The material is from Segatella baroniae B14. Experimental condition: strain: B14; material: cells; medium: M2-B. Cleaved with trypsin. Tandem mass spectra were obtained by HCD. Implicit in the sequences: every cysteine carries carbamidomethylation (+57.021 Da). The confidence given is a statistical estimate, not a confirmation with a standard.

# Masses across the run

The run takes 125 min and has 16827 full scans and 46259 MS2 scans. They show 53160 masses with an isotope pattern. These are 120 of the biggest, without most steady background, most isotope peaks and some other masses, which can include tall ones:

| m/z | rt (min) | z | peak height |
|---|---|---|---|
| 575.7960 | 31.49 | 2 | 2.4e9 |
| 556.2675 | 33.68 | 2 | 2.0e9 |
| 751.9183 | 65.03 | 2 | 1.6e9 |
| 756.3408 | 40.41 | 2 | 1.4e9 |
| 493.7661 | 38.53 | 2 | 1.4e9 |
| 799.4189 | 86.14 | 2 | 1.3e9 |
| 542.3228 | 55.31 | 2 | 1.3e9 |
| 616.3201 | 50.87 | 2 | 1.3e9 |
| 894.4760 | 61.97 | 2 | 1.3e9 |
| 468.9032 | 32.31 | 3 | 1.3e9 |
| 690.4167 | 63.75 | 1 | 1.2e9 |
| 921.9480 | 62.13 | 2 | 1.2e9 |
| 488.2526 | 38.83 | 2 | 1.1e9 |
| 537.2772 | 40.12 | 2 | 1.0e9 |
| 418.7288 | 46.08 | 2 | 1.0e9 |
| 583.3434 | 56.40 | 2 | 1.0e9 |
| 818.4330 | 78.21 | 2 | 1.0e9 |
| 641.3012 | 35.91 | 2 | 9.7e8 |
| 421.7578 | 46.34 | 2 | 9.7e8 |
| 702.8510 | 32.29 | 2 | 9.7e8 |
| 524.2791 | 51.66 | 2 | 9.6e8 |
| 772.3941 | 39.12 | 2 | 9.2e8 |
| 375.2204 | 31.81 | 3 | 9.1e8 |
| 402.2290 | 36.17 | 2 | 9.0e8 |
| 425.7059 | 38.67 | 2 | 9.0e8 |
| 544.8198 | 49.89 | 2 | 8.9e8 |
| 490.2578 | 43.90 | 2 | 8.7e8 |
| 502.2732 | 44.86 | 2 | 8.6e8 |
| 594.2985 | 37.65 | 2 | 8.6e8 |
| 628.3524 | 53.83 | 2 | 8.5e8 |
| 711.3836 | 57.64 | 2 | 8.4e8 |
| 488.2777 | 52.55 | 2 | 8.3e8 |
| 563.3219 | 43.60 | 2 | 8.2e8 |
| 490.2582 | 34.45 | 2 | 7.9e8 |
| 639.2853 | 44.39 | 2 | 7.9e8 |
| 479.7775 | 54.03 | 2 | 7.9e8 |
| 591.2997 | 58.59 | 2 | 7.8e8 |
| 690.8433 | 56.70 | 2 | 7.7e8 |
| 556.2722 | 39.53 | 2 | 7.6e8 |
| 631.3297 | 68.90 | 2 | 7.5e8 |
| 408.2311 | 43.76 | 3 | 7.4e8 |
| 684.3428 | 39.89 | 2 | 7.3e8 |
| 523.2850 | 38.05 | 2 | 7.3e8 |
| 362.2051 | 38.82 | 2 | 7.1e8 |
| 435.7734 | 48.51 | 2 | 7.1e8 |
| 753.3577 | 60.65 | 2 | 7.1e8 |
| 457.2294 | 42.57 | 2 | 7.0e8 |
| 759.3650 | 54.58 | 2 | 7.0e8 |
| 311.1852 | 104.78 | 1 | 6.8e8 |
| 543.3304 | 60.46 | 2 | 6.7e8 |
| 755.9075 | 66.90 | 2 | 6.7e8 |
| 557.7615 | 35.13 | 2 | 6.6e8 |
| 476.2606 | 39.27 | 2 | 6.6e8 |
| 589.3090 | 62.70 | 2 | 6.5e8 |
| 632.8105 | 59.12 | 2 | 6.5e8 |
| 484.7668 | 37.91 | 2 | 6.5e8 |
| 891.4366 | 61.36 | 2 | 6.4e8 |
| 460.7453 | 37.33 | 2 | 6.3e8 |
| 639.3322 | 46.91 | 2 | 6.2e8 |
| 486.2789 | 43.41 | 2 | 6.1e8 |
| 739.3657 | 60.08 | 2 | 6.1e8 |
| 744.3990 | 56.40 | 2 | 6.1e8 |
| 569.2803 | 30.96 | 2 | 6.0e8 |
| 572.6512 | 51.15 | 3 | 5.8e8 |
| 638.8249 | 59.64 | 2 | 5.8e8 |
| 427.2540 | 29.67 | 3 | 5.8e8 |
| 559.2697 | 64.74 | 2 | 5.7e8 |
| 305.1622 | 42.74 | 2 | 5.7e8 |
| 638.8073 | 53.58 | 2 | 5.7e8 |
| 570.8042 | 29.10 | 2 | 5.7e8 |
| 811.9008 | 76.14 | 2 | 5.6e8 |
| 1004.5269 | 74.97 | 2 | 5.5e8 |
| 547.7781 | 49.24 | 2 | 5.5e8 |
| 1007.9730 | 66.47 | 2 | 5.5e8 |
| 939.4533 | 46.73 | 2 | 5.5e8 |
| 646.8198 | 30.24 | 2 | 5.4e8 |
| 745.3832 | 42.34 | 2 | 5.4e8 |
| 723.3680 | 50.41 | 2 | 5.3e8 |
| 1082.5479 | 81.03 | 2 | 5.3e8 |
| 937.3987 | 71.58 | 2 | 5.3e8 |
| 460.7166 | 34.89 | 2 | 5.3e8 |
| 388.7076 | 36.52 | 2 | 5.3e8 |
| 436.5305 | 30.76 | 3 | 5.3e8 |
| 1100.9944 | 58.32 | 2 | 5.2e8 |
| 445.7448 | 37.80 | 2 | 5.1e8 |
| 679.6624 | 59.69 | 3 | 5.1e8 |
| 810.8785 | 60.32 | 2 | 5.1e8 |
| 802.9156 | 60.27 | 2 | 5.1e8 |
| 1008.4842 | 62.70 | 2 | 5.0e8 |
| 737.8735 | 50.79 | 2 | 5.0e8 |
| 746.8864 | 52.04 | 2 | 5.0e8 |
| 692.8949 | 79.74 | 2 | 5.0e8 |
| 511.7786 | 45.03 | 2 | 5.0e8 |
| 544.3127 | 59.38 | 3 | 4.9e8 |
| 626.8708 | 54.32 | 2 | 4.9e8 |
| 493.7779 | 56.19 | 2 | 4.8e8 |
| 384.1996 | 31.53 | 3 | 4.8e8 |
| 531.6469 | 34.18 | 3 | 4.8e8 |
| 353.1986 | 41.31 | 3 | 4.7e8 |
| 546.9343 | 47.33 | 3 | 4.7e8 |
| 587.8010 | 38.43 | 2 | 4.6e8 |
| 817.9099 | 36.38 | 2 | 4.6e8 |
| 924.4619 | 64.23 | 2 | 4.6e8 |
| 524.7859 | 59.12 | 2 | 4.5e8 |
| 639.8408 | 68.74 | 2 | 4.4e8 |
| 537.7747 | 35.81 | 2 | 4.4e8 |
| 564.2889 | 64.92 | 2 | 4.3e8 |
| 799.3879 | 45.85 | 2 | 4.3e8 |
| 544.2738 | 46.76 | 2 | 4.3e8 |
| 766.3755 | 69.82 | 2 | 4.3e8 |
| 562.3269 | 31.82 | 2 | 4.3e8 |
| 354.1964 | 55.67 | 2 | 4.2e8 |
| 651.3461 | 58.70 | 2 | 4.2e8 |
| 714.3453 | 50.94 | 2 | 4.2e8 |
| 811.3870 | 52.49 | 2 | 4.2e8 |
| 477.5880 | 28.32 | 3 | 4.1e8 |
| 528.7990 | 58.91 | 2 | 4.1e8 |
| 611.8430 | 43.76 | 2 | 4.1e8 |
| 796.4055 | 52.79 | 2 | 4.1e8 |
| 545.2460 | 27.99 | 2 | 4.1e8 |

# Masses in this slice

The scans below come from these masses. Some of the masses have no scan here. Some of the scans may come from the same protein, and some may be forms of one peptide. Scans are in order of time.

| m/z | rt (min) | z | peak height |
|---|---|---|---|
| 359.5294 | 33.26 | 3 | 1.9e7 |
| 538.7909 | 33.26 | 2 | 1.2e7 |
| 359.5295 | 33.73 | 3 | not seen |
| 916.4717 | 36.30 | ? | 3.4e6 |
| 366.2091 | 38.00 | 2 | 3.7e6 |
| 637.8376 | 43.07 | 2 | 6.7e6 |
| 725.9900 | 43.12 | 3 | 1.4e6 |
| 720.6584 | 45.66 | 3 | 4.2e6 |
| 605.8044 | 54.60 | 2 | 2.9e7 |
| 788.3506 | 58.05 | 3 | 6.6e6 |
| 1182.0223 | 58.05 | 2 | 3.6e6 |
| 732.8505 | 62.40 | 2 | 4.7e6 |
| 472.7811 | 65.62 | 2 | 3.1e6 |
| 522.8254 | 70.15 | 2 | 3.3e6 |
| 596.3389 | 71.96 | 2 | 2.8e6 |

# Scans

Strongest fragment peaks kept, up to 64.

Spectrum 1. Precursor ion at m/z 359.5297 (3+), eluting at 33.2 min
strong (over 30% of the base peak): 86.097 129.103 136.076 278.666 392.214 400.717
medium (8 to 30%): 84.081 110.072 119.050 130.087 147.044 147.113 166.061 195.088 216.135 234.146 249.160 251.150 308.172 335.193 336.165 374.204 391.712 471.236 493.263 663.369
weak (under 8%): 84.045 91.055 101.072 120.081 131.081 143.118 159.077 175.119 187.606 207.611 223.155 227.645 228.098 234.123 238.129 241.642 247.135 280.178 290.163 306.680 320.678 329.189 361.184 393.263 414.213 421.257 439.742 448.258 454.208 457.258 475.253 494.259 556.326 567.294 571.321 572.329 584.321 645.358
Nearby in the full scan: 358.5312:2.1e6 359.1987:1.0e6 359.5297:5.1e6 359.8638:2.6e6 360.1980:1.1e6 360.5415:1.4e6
Rank 1: YIHGLTGTSK
Conf.: 99%
Source protein: Outer membrane protein beta-barrel domain-containing protein (PBR_0903, D8DVA3, Segatella baroniae)
Assignments: {"84.081": "immonium K-NH3", "86.097": "immonium L/I", "110.072": "immonium H", "129.103": "y1-H2O", "130.087": "y1-NH3", "131.081": "int(TG-CO)", "136.076": "immonium Y", "147.113": "y1", "159.077": "int(TG)", "187.606": "y4-H2O++", "195.088": "int(HG)", "207.611": "b3++", "216.135": "y2-H2O", "223.155": "int(IH-CO)", "234.146": "y2", "238.129": "y5-H2O++", "247.135": "y5++", "249.160": "a2", "251.150": "int(IH)", "308.172": "int(IHG)", "335.193": "y3", "374.204": "y4-H2O", "391.712": "y8-H2O++", "392.214": "y4", "400.717": "y8++", "414.213": "b3", "421.257": "int(IHGL)", "448.258": "y9-H2O++", "457.258": "y9++", "471.236": "b4", "475.253": "y5-H2O", "493.263": "y5", "556.326": "a5", "584.321": "b5", "645.358": "y7-H2O", "663.369": "y7"}

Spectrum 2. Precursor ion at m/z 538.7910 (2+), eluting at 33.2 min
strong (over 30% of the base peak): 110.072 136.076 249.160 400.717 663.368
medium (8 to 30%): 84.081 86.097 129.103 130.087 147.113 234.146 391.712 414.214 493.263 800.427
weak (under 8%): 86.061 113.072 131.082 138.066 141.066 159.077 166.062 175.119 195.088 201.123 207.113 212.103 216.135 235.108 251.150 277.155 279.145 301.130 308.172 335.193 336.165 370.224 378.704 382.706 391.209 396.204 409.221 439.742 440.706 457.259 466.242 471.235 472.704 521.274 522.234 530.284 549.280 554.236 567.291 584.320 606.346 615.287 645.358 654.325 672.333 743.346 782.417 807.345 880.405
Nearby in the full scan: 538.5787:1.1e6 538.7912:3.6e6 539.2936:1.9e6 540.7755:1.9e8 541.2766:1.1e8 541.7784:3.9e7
Same neutral mass as scan 1, at another charge and at about the same time. Recurring here: scan 1's b5, y1, y2, y3, y5, y7, y8++ and y9++.
Rank 1: YIHGLTGTSK
Conf.: 99%
Source protein: Outer membrane protein beta-barrel domain-containing protein (PBR_0903, D8DVA3, Segatella baroniae)
Assignments: {"84.081": "immonium K-NH3", "86.097": "immonium L/I", "110.072": "immonium H", "129.103": "y1-H2O", "130.087": "y1-NH3", "131.082": "int(TG-CO)", "136.076": "immonium Y", "141.066": "int(TG-H2O)", "147.113": "y1", "159.077": "int(TG)", "195.088": "int(HG)", "216.135": "y2-H2O", "234.146": "y2", "249.160": "a2", "251.150": "int(IH)", "277.155": "b2", "308.172": "int(IHG)", "335.193": "y3", "391.712": "y8-H2O++", "396.204": "b3-H2O", "400.717": "y8++", "409.221": "int(HGLT)", "414.214": "b3", "457.259": "y9++", "471.235": "b4", "493.263": "y5", "584.320": "b5", "606.346": "y6", "645.358": "y7-H2O", "663.368": "y7", "782.417": "y8-H2O", "800.427": "y8"}

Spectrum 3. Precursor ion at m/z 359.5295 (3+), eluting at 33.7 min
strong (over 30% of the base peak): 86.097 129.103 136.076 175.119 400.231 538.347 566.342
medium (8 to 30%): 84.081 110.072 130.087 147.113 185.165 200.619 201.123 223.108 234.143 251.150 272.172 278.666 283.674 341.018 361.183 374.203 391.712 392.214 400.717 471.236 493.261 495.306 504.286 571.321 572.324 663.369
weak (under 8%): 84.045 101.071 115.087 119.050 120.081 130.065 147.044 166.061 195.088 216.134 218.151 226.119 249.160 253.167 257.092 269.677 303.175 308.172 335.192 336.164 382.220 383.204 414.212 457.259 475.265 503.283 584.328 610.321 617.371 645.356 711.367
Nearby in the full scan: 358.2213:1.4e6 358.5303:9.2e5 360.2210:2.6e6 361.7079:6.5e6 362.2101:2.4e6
The same precursor as scan 1. The peaks in common include that scan's y1, y2, y3, y4, y5, y7, y8++ and y9++.
Rank 1: YIHGLTGTSK
Conf.: 99%
Source protein: Outer membrane protein beta-barrel domain-containing protein (PBR_0903, D8DVA3, Segatella baroniae)
Assignments: {"84.081": "immonium K-NH3", "86.097": "immonium L/I", "110.072": "immonium H", "129.103": "y1-H2O", "130.087": "y1-NH3", "136.076": "immonium Y", "147.113": "y1", "216.134": "y2-H2O", "234.143": "y2", "249.160": "a2", "308.172": "int(IHG)", "335.192": "y3", "374.203": "y4-H2O", "391.712": "y8-H2O++", "392.214": "y4", "400.717": "y8++", "414.212": "b3", "457.259": "y9++", "471.236": "b4", "493.261": "y5", "645.356": "y7-H2O", "663.369": "y7"}

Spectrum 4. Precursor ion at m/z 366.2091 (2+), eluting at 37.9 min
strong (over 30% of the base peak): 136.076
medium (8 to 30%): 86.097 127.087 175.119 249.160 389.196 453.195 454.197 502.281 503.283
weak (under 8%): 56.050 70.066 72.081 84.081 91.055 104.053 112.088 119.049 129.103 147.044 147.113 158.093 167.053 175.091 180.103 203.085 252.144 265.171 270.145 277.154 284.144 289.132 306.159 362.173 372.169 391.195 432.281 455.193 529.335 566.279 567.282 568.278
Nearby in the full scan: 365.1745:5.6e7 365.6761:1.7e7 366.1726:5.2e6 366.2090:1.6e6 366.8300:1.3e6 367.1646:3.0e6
Rank 1: AMPTALK
Conf.: 85%
Other candidates: none of these - 15%
Source protein: Peptidase, M48 family (PBR_2479, D8DZB9, Segatella baroniae)
Assignments: {"70.066": "immonium P", "84.081": "immonium K-NH3", "86.097": "immonium L/I", "104.053": "immonium M", "129.103": "y1-H2O", "147.113": "y1", "175.091": "a2", "203.085": "b2", "265.171": "y5++", "432.281": "y4", "529.335": "y5"}

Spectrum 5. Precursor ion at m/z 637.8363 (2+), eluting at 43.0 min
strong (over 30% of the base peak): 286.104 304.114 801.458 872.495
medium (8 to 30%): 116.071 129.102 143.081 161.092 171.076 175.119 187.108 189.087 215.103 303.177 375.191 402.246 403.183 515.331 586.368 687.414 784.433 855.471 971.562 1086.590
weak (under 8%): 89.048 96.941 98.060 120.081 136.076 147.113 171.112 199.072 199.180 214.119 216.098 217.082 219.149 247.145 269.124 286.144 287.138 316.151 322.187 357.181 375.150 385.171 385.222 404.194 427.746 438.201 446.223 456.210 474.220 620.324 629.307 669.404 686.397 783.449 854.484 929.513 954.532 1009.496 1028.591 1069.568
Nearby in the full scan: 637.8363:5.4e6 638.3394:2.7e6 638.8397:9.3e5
Rank 1: STDVANTALVQR
Conf.: 99%
Source protein: Peptidase, M48 family (PBR_2479, D8DZB9, Segatella baroniae)
Assignments: {"161.092": "a2", "171.076": "b2-H2O", "171.112": "int(VA)", "175.119": "y1", "187.108": "int(DV-CO)", "189.087": "b2", "199.072": "int(TD-H2O)", "215.103": "int(DV)", "216.098": "int(NT)", "217.082": "int(TD)", "286.104": "b3-H2O", "303.177": "y2", "304.114": "b3", "316.151": "int(TDV)", "385.171": "b4-H2O", "385.222": "y3-NH3", "402.246": "y3", "403.183": "b4", "427.746": "y8-H2O++", "446.223": "a5", "456.210": "b5-H2O", "474.220": "b5", "515.331": "y4", "586.368": "y5", "669.404": "y6-H2O", "687.414": "y6", "783.449": "y7-H2O", "784.433": "y7-NH3", "801.458": "y7", "854.484": "y8-H2O", "855.471": "y8-NH3", "872.495": "y8", "954.532": "y9-NH3", "971.562": "y9", "1069.568": "y10-NH3", "1086.590": "y10"}

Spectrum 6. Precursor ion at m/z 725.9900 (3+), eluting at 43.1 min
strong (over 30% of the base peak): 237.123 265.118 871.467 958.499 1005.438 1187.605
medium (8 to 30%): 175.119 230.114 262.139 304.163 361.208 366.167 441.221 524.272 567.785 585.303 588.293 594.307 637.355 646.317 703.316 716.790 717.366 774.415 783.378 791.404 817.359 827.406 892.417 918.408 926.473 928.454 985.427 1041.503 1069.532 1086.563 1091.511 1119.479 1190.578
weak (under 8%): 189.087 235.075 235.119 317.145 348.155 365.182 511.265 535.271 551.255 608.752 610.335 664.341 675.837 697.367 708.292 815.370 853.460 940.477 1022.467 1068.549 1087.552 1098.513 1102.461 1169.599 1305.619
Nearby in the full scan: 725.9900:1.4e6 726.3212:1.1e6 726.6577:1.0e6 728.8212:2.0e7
Rank 1: M(ox)SSAGGNTNELLSDHPSDATR
Conf.: 90%
Source protein: Peptidase, M48 family (PBR_2479, D8DZB9, Segatella baroniae)
Assignments: {"175.119": "y1", "235.075": "b2", "646.317": "y6", "783.378": "y7", "892.417": "y17++", "985.427": "y9", "1098.513": "y10"}
Further peaks fit a co-eluting peptide: TYTQSPHLYVDK, 2+, precursor 726.36. Ions: y2 262.139, b2 265.118, y3 361.208, b3 366.167, y4 524.272, y5 637.355, y6 774.415, b7 815.370, y7 871.467, b8 928.454, y8 958.499, y9 1086.563, b9 1091.511, y10 1187.605, b10 1190.578, b11 1305.619

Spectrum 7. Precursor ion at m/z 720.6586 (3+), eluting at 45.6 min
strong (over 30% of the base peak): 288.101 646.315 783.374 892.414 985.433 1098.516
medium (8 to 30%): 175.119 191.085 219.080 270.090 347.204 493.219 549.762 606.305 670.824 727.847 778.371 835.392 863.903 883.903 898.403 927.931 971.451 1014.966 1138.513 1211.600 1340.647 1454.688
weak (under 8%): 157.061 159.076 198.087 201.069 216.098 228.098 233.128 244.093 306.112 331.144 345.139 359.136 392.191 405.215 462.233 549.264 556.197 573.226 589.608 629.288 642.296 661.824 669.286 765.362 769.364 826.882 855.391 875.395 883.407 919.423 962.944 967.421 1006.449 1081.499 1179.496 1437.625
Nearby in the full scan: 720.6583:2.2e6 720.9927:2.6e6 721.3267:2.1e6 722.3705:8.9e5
Against scan 6, this peptide measures about 15.99 Da lighter. The peaks in common include scan 6's y1, y6, y7, y9, y10 and y17++. Moved by the same mass: scan 6's b2 to 219.080.
Rank 1: MSSAGGNTNELLSDHPSDATR
Conf.: 99%
Source protein: Peptidase, M48 family (PBR_2479, D8DZB9, Segatella baroniae)
Assignments: {"159.076": "int(SA)", "175.119": "y1", "191.085": "a2", "198.087": "int(NT-H2O)", "201.069": "b2-H2O", "216.098": "int(NT)", "219.080": "b2", "244.093": "int(NE)", "288.101": "b3-H2O", "306.112": "b3", "345.139": "int(TNE)", "347.204": "y3", "359.136": "b4-H2O", "392.191": "y7++", "462.233": "y4", "493.219": "y9++", "549.264": "y5", "549.762": "y10++", "606.305": "y11++", "629.288": "y6-NH3", "646.315": "y6", "661.824": "y12-H2O++", "670.824": "y12++", "727.847": "y13++", "765.362": "y7-H2O", "769.364": "y14-H2O++", "778.371": "y14++", "783.374": "y7", "826.882": "y15-NH3++", "835.392": "y15++", "855.391": "y16-NH3++", "863.903": "y16++", "883.407": "y17-H2O++", "883.903": "y17-NH3++", "892.414": "y17++", "898.403": "y8", "919.423": "y18-NH3++", "927.931": "y18++", "962.944": "y19-NH3++", "967.421": "y9-H2O", "971.451": "y19++", "985.433": "y9", "1006.449": "y20-NH3++", "1014.966": "y20++", "1081.499": "y10-NH3", "1098.516": "y10", "1211.600": "y11", "1340.647": "y12", "1454.688": "y13"}

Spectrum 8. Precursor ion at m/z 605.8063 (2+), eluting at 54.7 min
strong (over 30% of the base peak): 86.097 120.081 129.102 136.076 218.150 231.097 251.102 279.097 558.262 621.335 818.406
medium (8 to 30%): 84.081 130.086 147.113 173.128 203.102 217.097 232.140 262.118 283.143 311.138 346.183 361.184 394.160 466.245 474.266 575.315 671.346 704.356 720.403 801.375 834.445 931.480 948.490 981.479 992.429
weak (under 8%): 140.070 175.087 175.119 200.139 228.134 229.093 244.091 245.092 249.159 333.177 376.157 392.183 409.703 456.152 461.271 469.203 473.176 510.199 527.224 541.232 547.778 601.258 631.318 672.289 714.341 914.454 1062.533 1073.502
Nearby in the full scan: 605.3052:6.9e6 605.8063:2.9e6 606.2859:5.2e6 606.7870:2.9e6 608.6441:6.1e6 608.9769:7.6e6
Rank 1: FNNNVFIEGR isolated at M+1
Conf.: 99%
Source protein: Outer membrane protein beta-barrel domain-containing protein (PBR_0903, D8DVA3, Segatella baroniae)
Assignments: {"86.097": "immonium L/I", "120.081": "immonium F", "175.119": "y1", "232.140": "y2", "245.092": "b2-NH3", "262.118": "b2", "361.184": "y3", "376.157": "b3", "473.176": "b4-NH3", "474.266": "y4", "621.335": "y5", "720.403": "y6", "834.445": "y7", "948.490": "y8", "1062.533": "y9"}

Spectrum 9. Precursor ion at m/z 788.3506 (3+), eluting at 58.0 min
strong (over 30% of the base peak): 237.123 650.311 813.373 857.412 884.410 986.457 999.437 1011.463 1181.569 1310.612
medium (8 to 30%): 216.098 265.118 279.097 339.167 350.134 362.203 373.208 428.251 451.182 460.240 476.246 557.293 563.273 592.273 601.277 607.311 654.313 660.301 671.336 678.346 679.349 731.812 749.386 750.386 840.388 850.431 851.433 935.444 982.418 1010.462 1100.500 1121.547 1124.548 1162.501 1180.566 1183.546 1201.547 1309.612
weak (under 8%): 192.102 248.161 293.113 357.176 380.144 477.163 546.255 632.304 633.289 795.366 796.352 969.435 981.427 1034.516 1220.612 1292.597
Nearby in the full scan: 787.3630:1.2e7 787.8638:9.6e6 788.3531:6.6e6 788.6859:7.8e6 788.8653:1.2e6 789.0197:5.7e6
Rank 1: KGELENWENTYDAYSSNNTK
Conf.: 99%
Source protein: Outer membrane protein beta-barrel domain-containing protein (PBR_0903, D8DVA3, Segatella baroniae)
Assignments: {"216.098": "int(NT)", "248.161": "y2", "279.097": "int(YD)", "339.167": "int(LEN-H2O)", "350.134": "int(YDA)", "357.176": "int(LEN)", "362.203": "y3", "380.144": "int(TYD)", "428.251": "b4", "476.246": "y4", "546.255": "y5-NH3", "557.293": "b5", "563.273": "y5", "592.273": "b10-H2O++", "601.277": "b10++", "632.304": "y6-H2O", "633.289": "y6-NH3", "650.311": "y6", "654.313": "b6-NH3", "671.336": "b6", "731.812": "b12-NH3++", "795.366": "y7-H2O", "796.352": "y7-NH3", "813.373": "y7", "840.388": "b7-NH3", "857.412": "b7", "884.410": "y8", "969.435": "b8-NH3", "981.427": "y9-H2O", "982.418": "y9-NH3", "986.457": "b8", "999.437": "y9", "1100.500": "b9", "1162.501": "y10", "1183.546": "b10-H2O", "1201.547": "b10"}
Further peaks fit a co-eluting peptide: TYEGLCTAAFSPEK, 2+, precursor 787.36. Ions: b2 265.118, y3 373.208, b4 451.182, y4 460.240, y5 607.311, y6 678.346, y7 749.386, y8 850.431, y9 1010.462, y11 1180.566, y12 1309.612

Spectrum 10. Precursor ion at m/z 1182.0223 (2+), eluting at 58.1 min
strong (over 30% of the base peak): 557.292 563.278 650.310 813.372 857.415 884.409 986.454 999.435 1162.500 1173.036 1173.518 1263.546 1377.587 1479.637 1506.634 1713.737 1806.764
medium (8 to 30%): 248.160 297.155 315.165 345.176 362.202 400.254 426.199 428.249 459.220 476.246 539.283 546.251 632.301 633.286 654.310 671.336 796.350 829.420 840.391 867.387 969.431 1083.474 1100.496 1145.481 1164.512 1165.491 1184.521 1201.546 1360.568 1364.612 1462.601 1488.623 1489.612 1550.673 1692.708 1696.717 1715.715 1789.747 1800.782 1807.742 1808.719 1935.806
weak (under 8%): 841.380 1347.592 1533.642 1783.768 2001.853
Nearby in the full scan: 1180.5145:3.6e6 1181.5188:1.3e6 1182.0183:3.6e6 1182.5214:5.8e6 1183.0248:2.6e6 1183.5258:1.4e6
The same neutral mass as scan 9, at another charge and at about the same time. Recurring here: that scan's y3, y4, y5, y6, y7, y8, y9 and y10.
Rank 1: KGELENWENTYDAYSSNNTK
Conf.: 99%
Source protein: Outer membrane protein beta-barrel domain-containing protein (PBR_0903, D8DVA3, Segatella baroniae)
Assignments: {"248.160": "y2", "297.155": "b3-H2O", "315.165": "b3", "345.176": "y3-NH3", "362.202": "y3", "400.254": "a4", "428.249": "b4", "459.220": "y4-NH3", "476.246": "y4", "539.283": "b5-H2O", "546.251": "y5-NH3", "557.292": "b5", "563.278": "y5", "632.301": "y6-H2O", "633.286": "y6-NH3", "650.310": "y6", "654.310": "b6-NH3", "671.336": "b6", "796.350": "y7-NH3", "813.372": "y7", "829.420": "a7", "840.391": "b7-NH3", "857.415": "b7", "867.387": "y8-NH3", "884.409": "y8", "969.431": "b8-NH3", "986.454": "b8", "999.435": "y9", "1083.474": "b9-NH3", "1100.496": "b9", "1145.481": "y10-NH3", "1162.500": "y10", "1173.518": "precursor-NH3++", "1184.521": "b10-NH3", "1201.546": "b10", "1263.546": "y11", "1347.592": "b11-NH3", "1360.568": "y12-NH3", "1364.612": "b11", "1377.587": "y12", "1462.601": "b12-NH3", "1479.637": "b12", "1488.623": "y13-H2O", "1489.612": "y13-NH3", "1506.634": "y13", "1533.642": "b13-NH3", "1550.673": "b13", "1692.708": "y14", "1696.717": "b14-NH3", "1713.737": "b14", "1800.782": "b15", "1806.764": "y15", "1935.806": "y16", "2001.853": "b17"}

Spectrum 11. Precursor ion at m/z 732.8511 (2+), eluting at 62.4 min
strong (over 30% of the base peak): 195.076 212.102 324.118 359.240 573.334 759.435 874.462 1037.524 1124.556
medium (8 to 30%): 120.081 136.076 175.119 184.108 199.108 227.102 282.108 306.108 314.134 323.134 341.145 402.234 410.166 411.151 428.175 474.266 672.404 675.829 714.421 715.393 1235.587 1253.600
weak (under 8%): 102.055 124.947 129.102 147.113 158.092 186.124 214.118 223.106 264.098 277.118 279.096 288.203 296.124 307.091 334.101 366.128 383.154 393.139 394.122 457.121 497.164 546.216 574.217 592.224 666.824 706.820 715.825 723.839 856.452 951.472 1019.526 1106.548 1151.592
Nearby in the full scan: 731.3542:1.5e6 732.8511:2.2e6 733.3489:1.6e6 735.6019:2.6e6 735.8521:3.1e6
Rank 1: NPESYDSVVDALR
Conf.: 99%
Source protein: Transcriptional regulator, AsnC Family (asnC, D8DVL5, Segatella baroniae)
Assignments: {"102.055": "immonium E", "136.076": "immonium Y", "158.092": "y1-NH3", "175.119": "y1", "184.108": "a2", "195.076": "b2-NH3", "199.108": "int(PE-CO)", "212.102": "b2", "227.102": "int(PE)", "279.096": "int(YD)", "288.203": "y2", "296.124": "int(PES-H2O)", "314.134": "int(PES)", "323.134": "b3-H2O", "324.118": "b3-NH3", "341.145": "b3", "359.240": "y3", "366.128": "int(SYD)", "410.166": "b4-H2O", "411.151": "b4-NH3", "428.175": "b4", "474.266": "y4", "573.334": "y5", "574.217": "b5-NH3", "592.224": "int(PESYD)", "666.824": "y12-H2O++", "672.404": "y6", "675.829": "y12++", "723.839": "precursor-H2O++", "759.435": "y7", "856.452": "y8-H2O", "874.462": "y8", "1037.524": "y9", "1106.548": "y10-H2O", "1124.556": "y10", "1235.587": "y11-H2O", "1253.600": "y11"}

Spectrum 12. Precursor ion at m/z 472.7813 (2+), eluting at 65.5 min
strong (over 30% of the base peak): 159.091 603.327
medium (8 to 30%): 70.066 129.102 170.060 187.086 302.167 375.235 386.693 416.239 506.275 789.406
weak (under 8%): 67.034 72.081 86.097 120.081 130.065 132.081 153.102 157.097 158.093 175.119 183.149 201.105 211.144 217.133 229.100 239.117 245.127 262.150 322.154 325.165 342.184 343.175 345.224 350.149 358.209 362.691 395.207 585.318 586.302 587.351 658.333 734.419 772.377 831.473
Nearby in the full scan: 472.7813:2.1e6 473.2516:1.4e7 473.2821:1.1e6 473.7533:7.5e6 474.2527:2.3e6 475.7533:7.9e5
Rank 1: IPFLEVAR
Conf.: 98%
Source protein: Transcriptional regulator, AsnC Family (asnC, D8DVL5, Segatella baroniae)
Assignments: {"70.066": "immonium P", "72.081": "immonium V", "86.097": "immonium L/I", "120.081": "immonium F", "158.093": "y1-NH3", "175.119": "y1", "183.149": "a2", "211.144": "b2", "345.224": "y3", "358.209": "b3", "416.239": "y7++", "587.351": "y5", "734.419": "y6", "831.473": "y7"}

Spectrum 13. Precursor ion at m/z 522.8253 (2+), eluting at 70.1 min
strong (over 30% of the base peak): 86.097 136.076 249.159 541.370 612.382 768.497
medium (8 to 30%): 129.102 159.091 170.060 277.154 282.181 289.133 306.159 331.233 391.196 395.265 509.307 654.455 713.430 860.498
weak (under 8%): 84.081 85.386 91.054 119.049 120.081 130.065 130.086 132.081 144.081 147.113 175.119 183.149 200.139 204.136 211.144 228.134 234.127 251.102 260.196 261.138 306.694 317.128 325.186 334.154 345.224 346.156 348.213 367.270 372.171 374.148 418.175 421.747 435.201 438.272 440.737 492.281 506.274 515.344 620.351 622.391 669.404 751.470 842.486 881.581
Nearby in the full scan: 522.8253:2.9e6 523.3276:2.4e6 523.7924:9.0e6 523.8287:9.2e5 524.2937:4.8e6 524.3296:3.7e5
Rank 1: YINLPIAIK
Conf.: 99%
Source protein: Outer membrane protein beta-barrel domain-containing protein (PBR_0903, D8DVA3, Segatella baroniae)
Assignments: {"84.081": "immonium K-NH3", "86.097": "immonium L/I", "129.102": "y1-H2O", "130.086": "y1-NH3", "136.076": "immonium Y", "147.113": "y1", "183.149": "int(LP-CO)", "200.139": "int(IN-CO)", "211.144": "int(LP)", "228.134": "int(IN)", "249.159": "a2", "260.196": "y2", "277.154": "b2", "282.181": "int(PIA)", "325.186": "int(NLP)", "331.233": "y3", "391.196": "b3", "395.265": "int(LPIA)", "438.272": "int(INLP)", "541.370": "y5", "654.455": "y6", "751.470": "y7-NH3", "768.497": "y7", "881.581": "y8"}

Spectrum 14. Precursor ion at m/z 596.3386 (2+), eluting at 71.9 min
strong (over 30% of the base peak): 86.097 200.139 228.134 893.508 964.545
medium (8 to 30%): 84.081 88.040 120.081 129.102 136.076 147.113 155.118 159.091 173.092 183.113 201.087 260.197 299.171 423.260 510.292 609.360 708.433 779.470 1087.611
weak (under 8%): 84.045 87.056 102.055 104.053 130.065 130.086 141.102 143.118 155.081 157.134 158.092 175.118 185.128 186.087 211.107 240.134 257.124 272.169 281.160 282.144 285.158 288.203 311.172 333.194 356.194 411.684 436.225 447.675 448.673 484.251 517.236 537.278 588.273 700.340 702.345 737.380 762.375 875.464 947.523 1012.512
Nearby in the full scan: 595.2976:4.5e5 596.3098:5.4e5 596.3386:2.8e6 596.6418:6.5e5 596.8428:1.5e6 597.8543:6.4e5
Rank 1: NLANAVVSYLK
Conf.: 99%
Source protein: Peptidase, M48 family (PBR_2479, D8DZB9, Segatella baroniae)
Assignments: {"84.081": "immonium K-NH3", "86.097": "immonium L/I", "87.056": "a1", "129.102": "y1-H2O", "130.086": "y1-NH3", "136.076": "immonium Y", "147.113": "y1", "157.134": "int(LA-CO)", "158.092": "int(AN-CO)", "185.128": "int(LA)", "186.087": "int(AN)", "200.139": "a2", "211.107": "b2-NH3", "228.134": "b2", "257.124": "int(ANA)", "260.197": "y2", "281.160": "b3-H2O", "282.144": "b3-NH3", "285.158": "int(NAV)", "299.171": "b3", "356.194": "int(ANAV)", "423.260": "y3", "484.251": "b5", "510.292": "y4", "609.360": "y5", "708.433": "y6", "779.470": "y7", "893.508": "y8", "947.523": "y9-NH3", "964.545": "y9"}

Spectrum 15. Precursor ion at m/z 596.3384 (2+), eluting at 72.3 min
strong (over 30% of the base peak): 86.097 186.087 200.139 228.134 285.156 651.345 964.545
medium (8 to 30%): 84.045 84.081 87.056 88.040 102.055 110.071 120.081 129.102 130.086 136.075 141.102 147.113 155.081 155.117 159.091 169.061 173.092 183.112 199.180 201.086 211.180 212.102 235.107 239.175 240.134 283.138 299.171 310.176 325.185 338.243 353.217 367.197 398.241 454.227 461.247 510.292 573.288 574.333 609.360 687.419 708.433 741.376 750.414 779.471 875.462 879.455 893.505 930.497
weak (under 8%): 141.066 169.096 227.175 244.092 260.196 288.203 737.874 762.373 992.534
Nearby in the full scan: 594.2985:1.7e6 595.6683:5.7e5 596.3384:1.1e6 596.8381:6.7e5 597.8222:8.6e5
Same precursor as scan 14 and at about the same time. The peaks in common include that scan's y1, y2, y4, y5, y6, y7, y8 and y9.
Rank 1: NLANAVVSYLK
Conf.: 99%
Source protein: Peptidase, M48 family (PBR_2479, D8DZB9, Segatella baroniae)
Assignments: {"84.081": "immonium K-NH3", "86.097": "immonium L/I", "87.056": "a1", "129.102": "y1-H2O", "130.086": "y1-NH3", "136.075": "immonium Y", "147.113": "y1", "200.139": "a2", "228.134": "b2", "260.196": "y2", "285.156": "int(NAV)", "299.171": "b3", "510.292": "y4", "609.360": "y5", "708.433": "y6", "779.471": "y7", "893.505": "y8", "964.545": "y9"}

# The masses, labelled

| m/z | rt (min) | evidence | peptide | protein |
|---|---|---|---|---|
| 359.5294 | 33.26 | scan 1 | YIHGLTGTSK | Outer membrane protein beta-barrel domain-containing protein (D8DVA3) |
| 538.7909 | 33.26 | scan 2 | YIHGLTGTSK | Outer membrane protein beta-barrel domain-containing protein (D8DVA3) |
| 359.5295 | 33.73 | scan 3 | YIHGLTGTSK | Outer membrane protein beta-barrel domain-containing protein (D8DVA3) |
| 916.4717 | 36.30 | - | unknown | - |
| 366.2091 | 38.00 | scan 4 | AMPTALK | Peptidase, M48 family (D8DZB9) |
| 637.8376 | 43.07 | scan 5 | STDVANTALVQR | Peptidase, M48 family (D8DZB9) |
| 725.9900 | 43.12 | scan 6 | M(ox)SSAGGNTNELLSDHPSDATR | Peptidase, M48 family (D8DZB9) |
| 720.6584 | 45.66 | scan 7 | MSSAGGNTNELLSDHPSDATR | Peptidase, M48 family (D8DZB9) |
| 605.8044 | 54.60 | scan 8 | FNNNVFIEGR isolated at M+1 | Outer membrane protein beta-barrel domain-containing protein (D8DVA3) |
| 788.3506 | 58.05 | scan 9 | KGELENWENTYDAYSSNNTK | Outer membrane protein beta-barrel domain-containing protein (D8DVA3) |
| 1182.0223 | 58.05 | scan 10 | KGELENWENTYDAYSSNNTK | Outer membrane protein beta-barrel domain-containing protein (D8DVA3) |
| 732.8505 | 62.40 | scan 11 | NPESYDSVVDALR | asnC |
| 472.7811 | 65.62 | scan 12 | IPFLEVAR | asnC |
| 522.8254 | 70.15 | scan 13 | YINLPIAIK | Outer membrane protein beta-barrel domain-containing protein (D8DVA3) |
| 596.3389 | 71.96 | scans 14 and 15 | NLANAVVSYLK | Peptidase, M48 family (D8DZB9) |

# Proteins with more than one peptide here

- Scans 1, 2, 3, 8, 9, 10 and 13: 4 peptides of Outer membrane protein beta-barrel domain-containing protein (PBR_0903, D8DVA3, Segatella baroniae). These scans cover residues 107-115, 137-156 and 170-189 of its 207 residues.
- Scans 4, 5, 6, 7, 14 and 15: 4 peptides of Peptidase, M48 family (PBR_2479, D8DZB9, Segatella baroniae). These scans cover residues 60-71, 75-85, 231-251 and 258-264 of its 289 residues.
- Scans 11 and 12: 2 peptides of Transcriptional regulator, AsnC Family (asnC, D8DVL5, Segatella baroniae). These scans cover residues 23-30 and 78-90 of its 181 residues.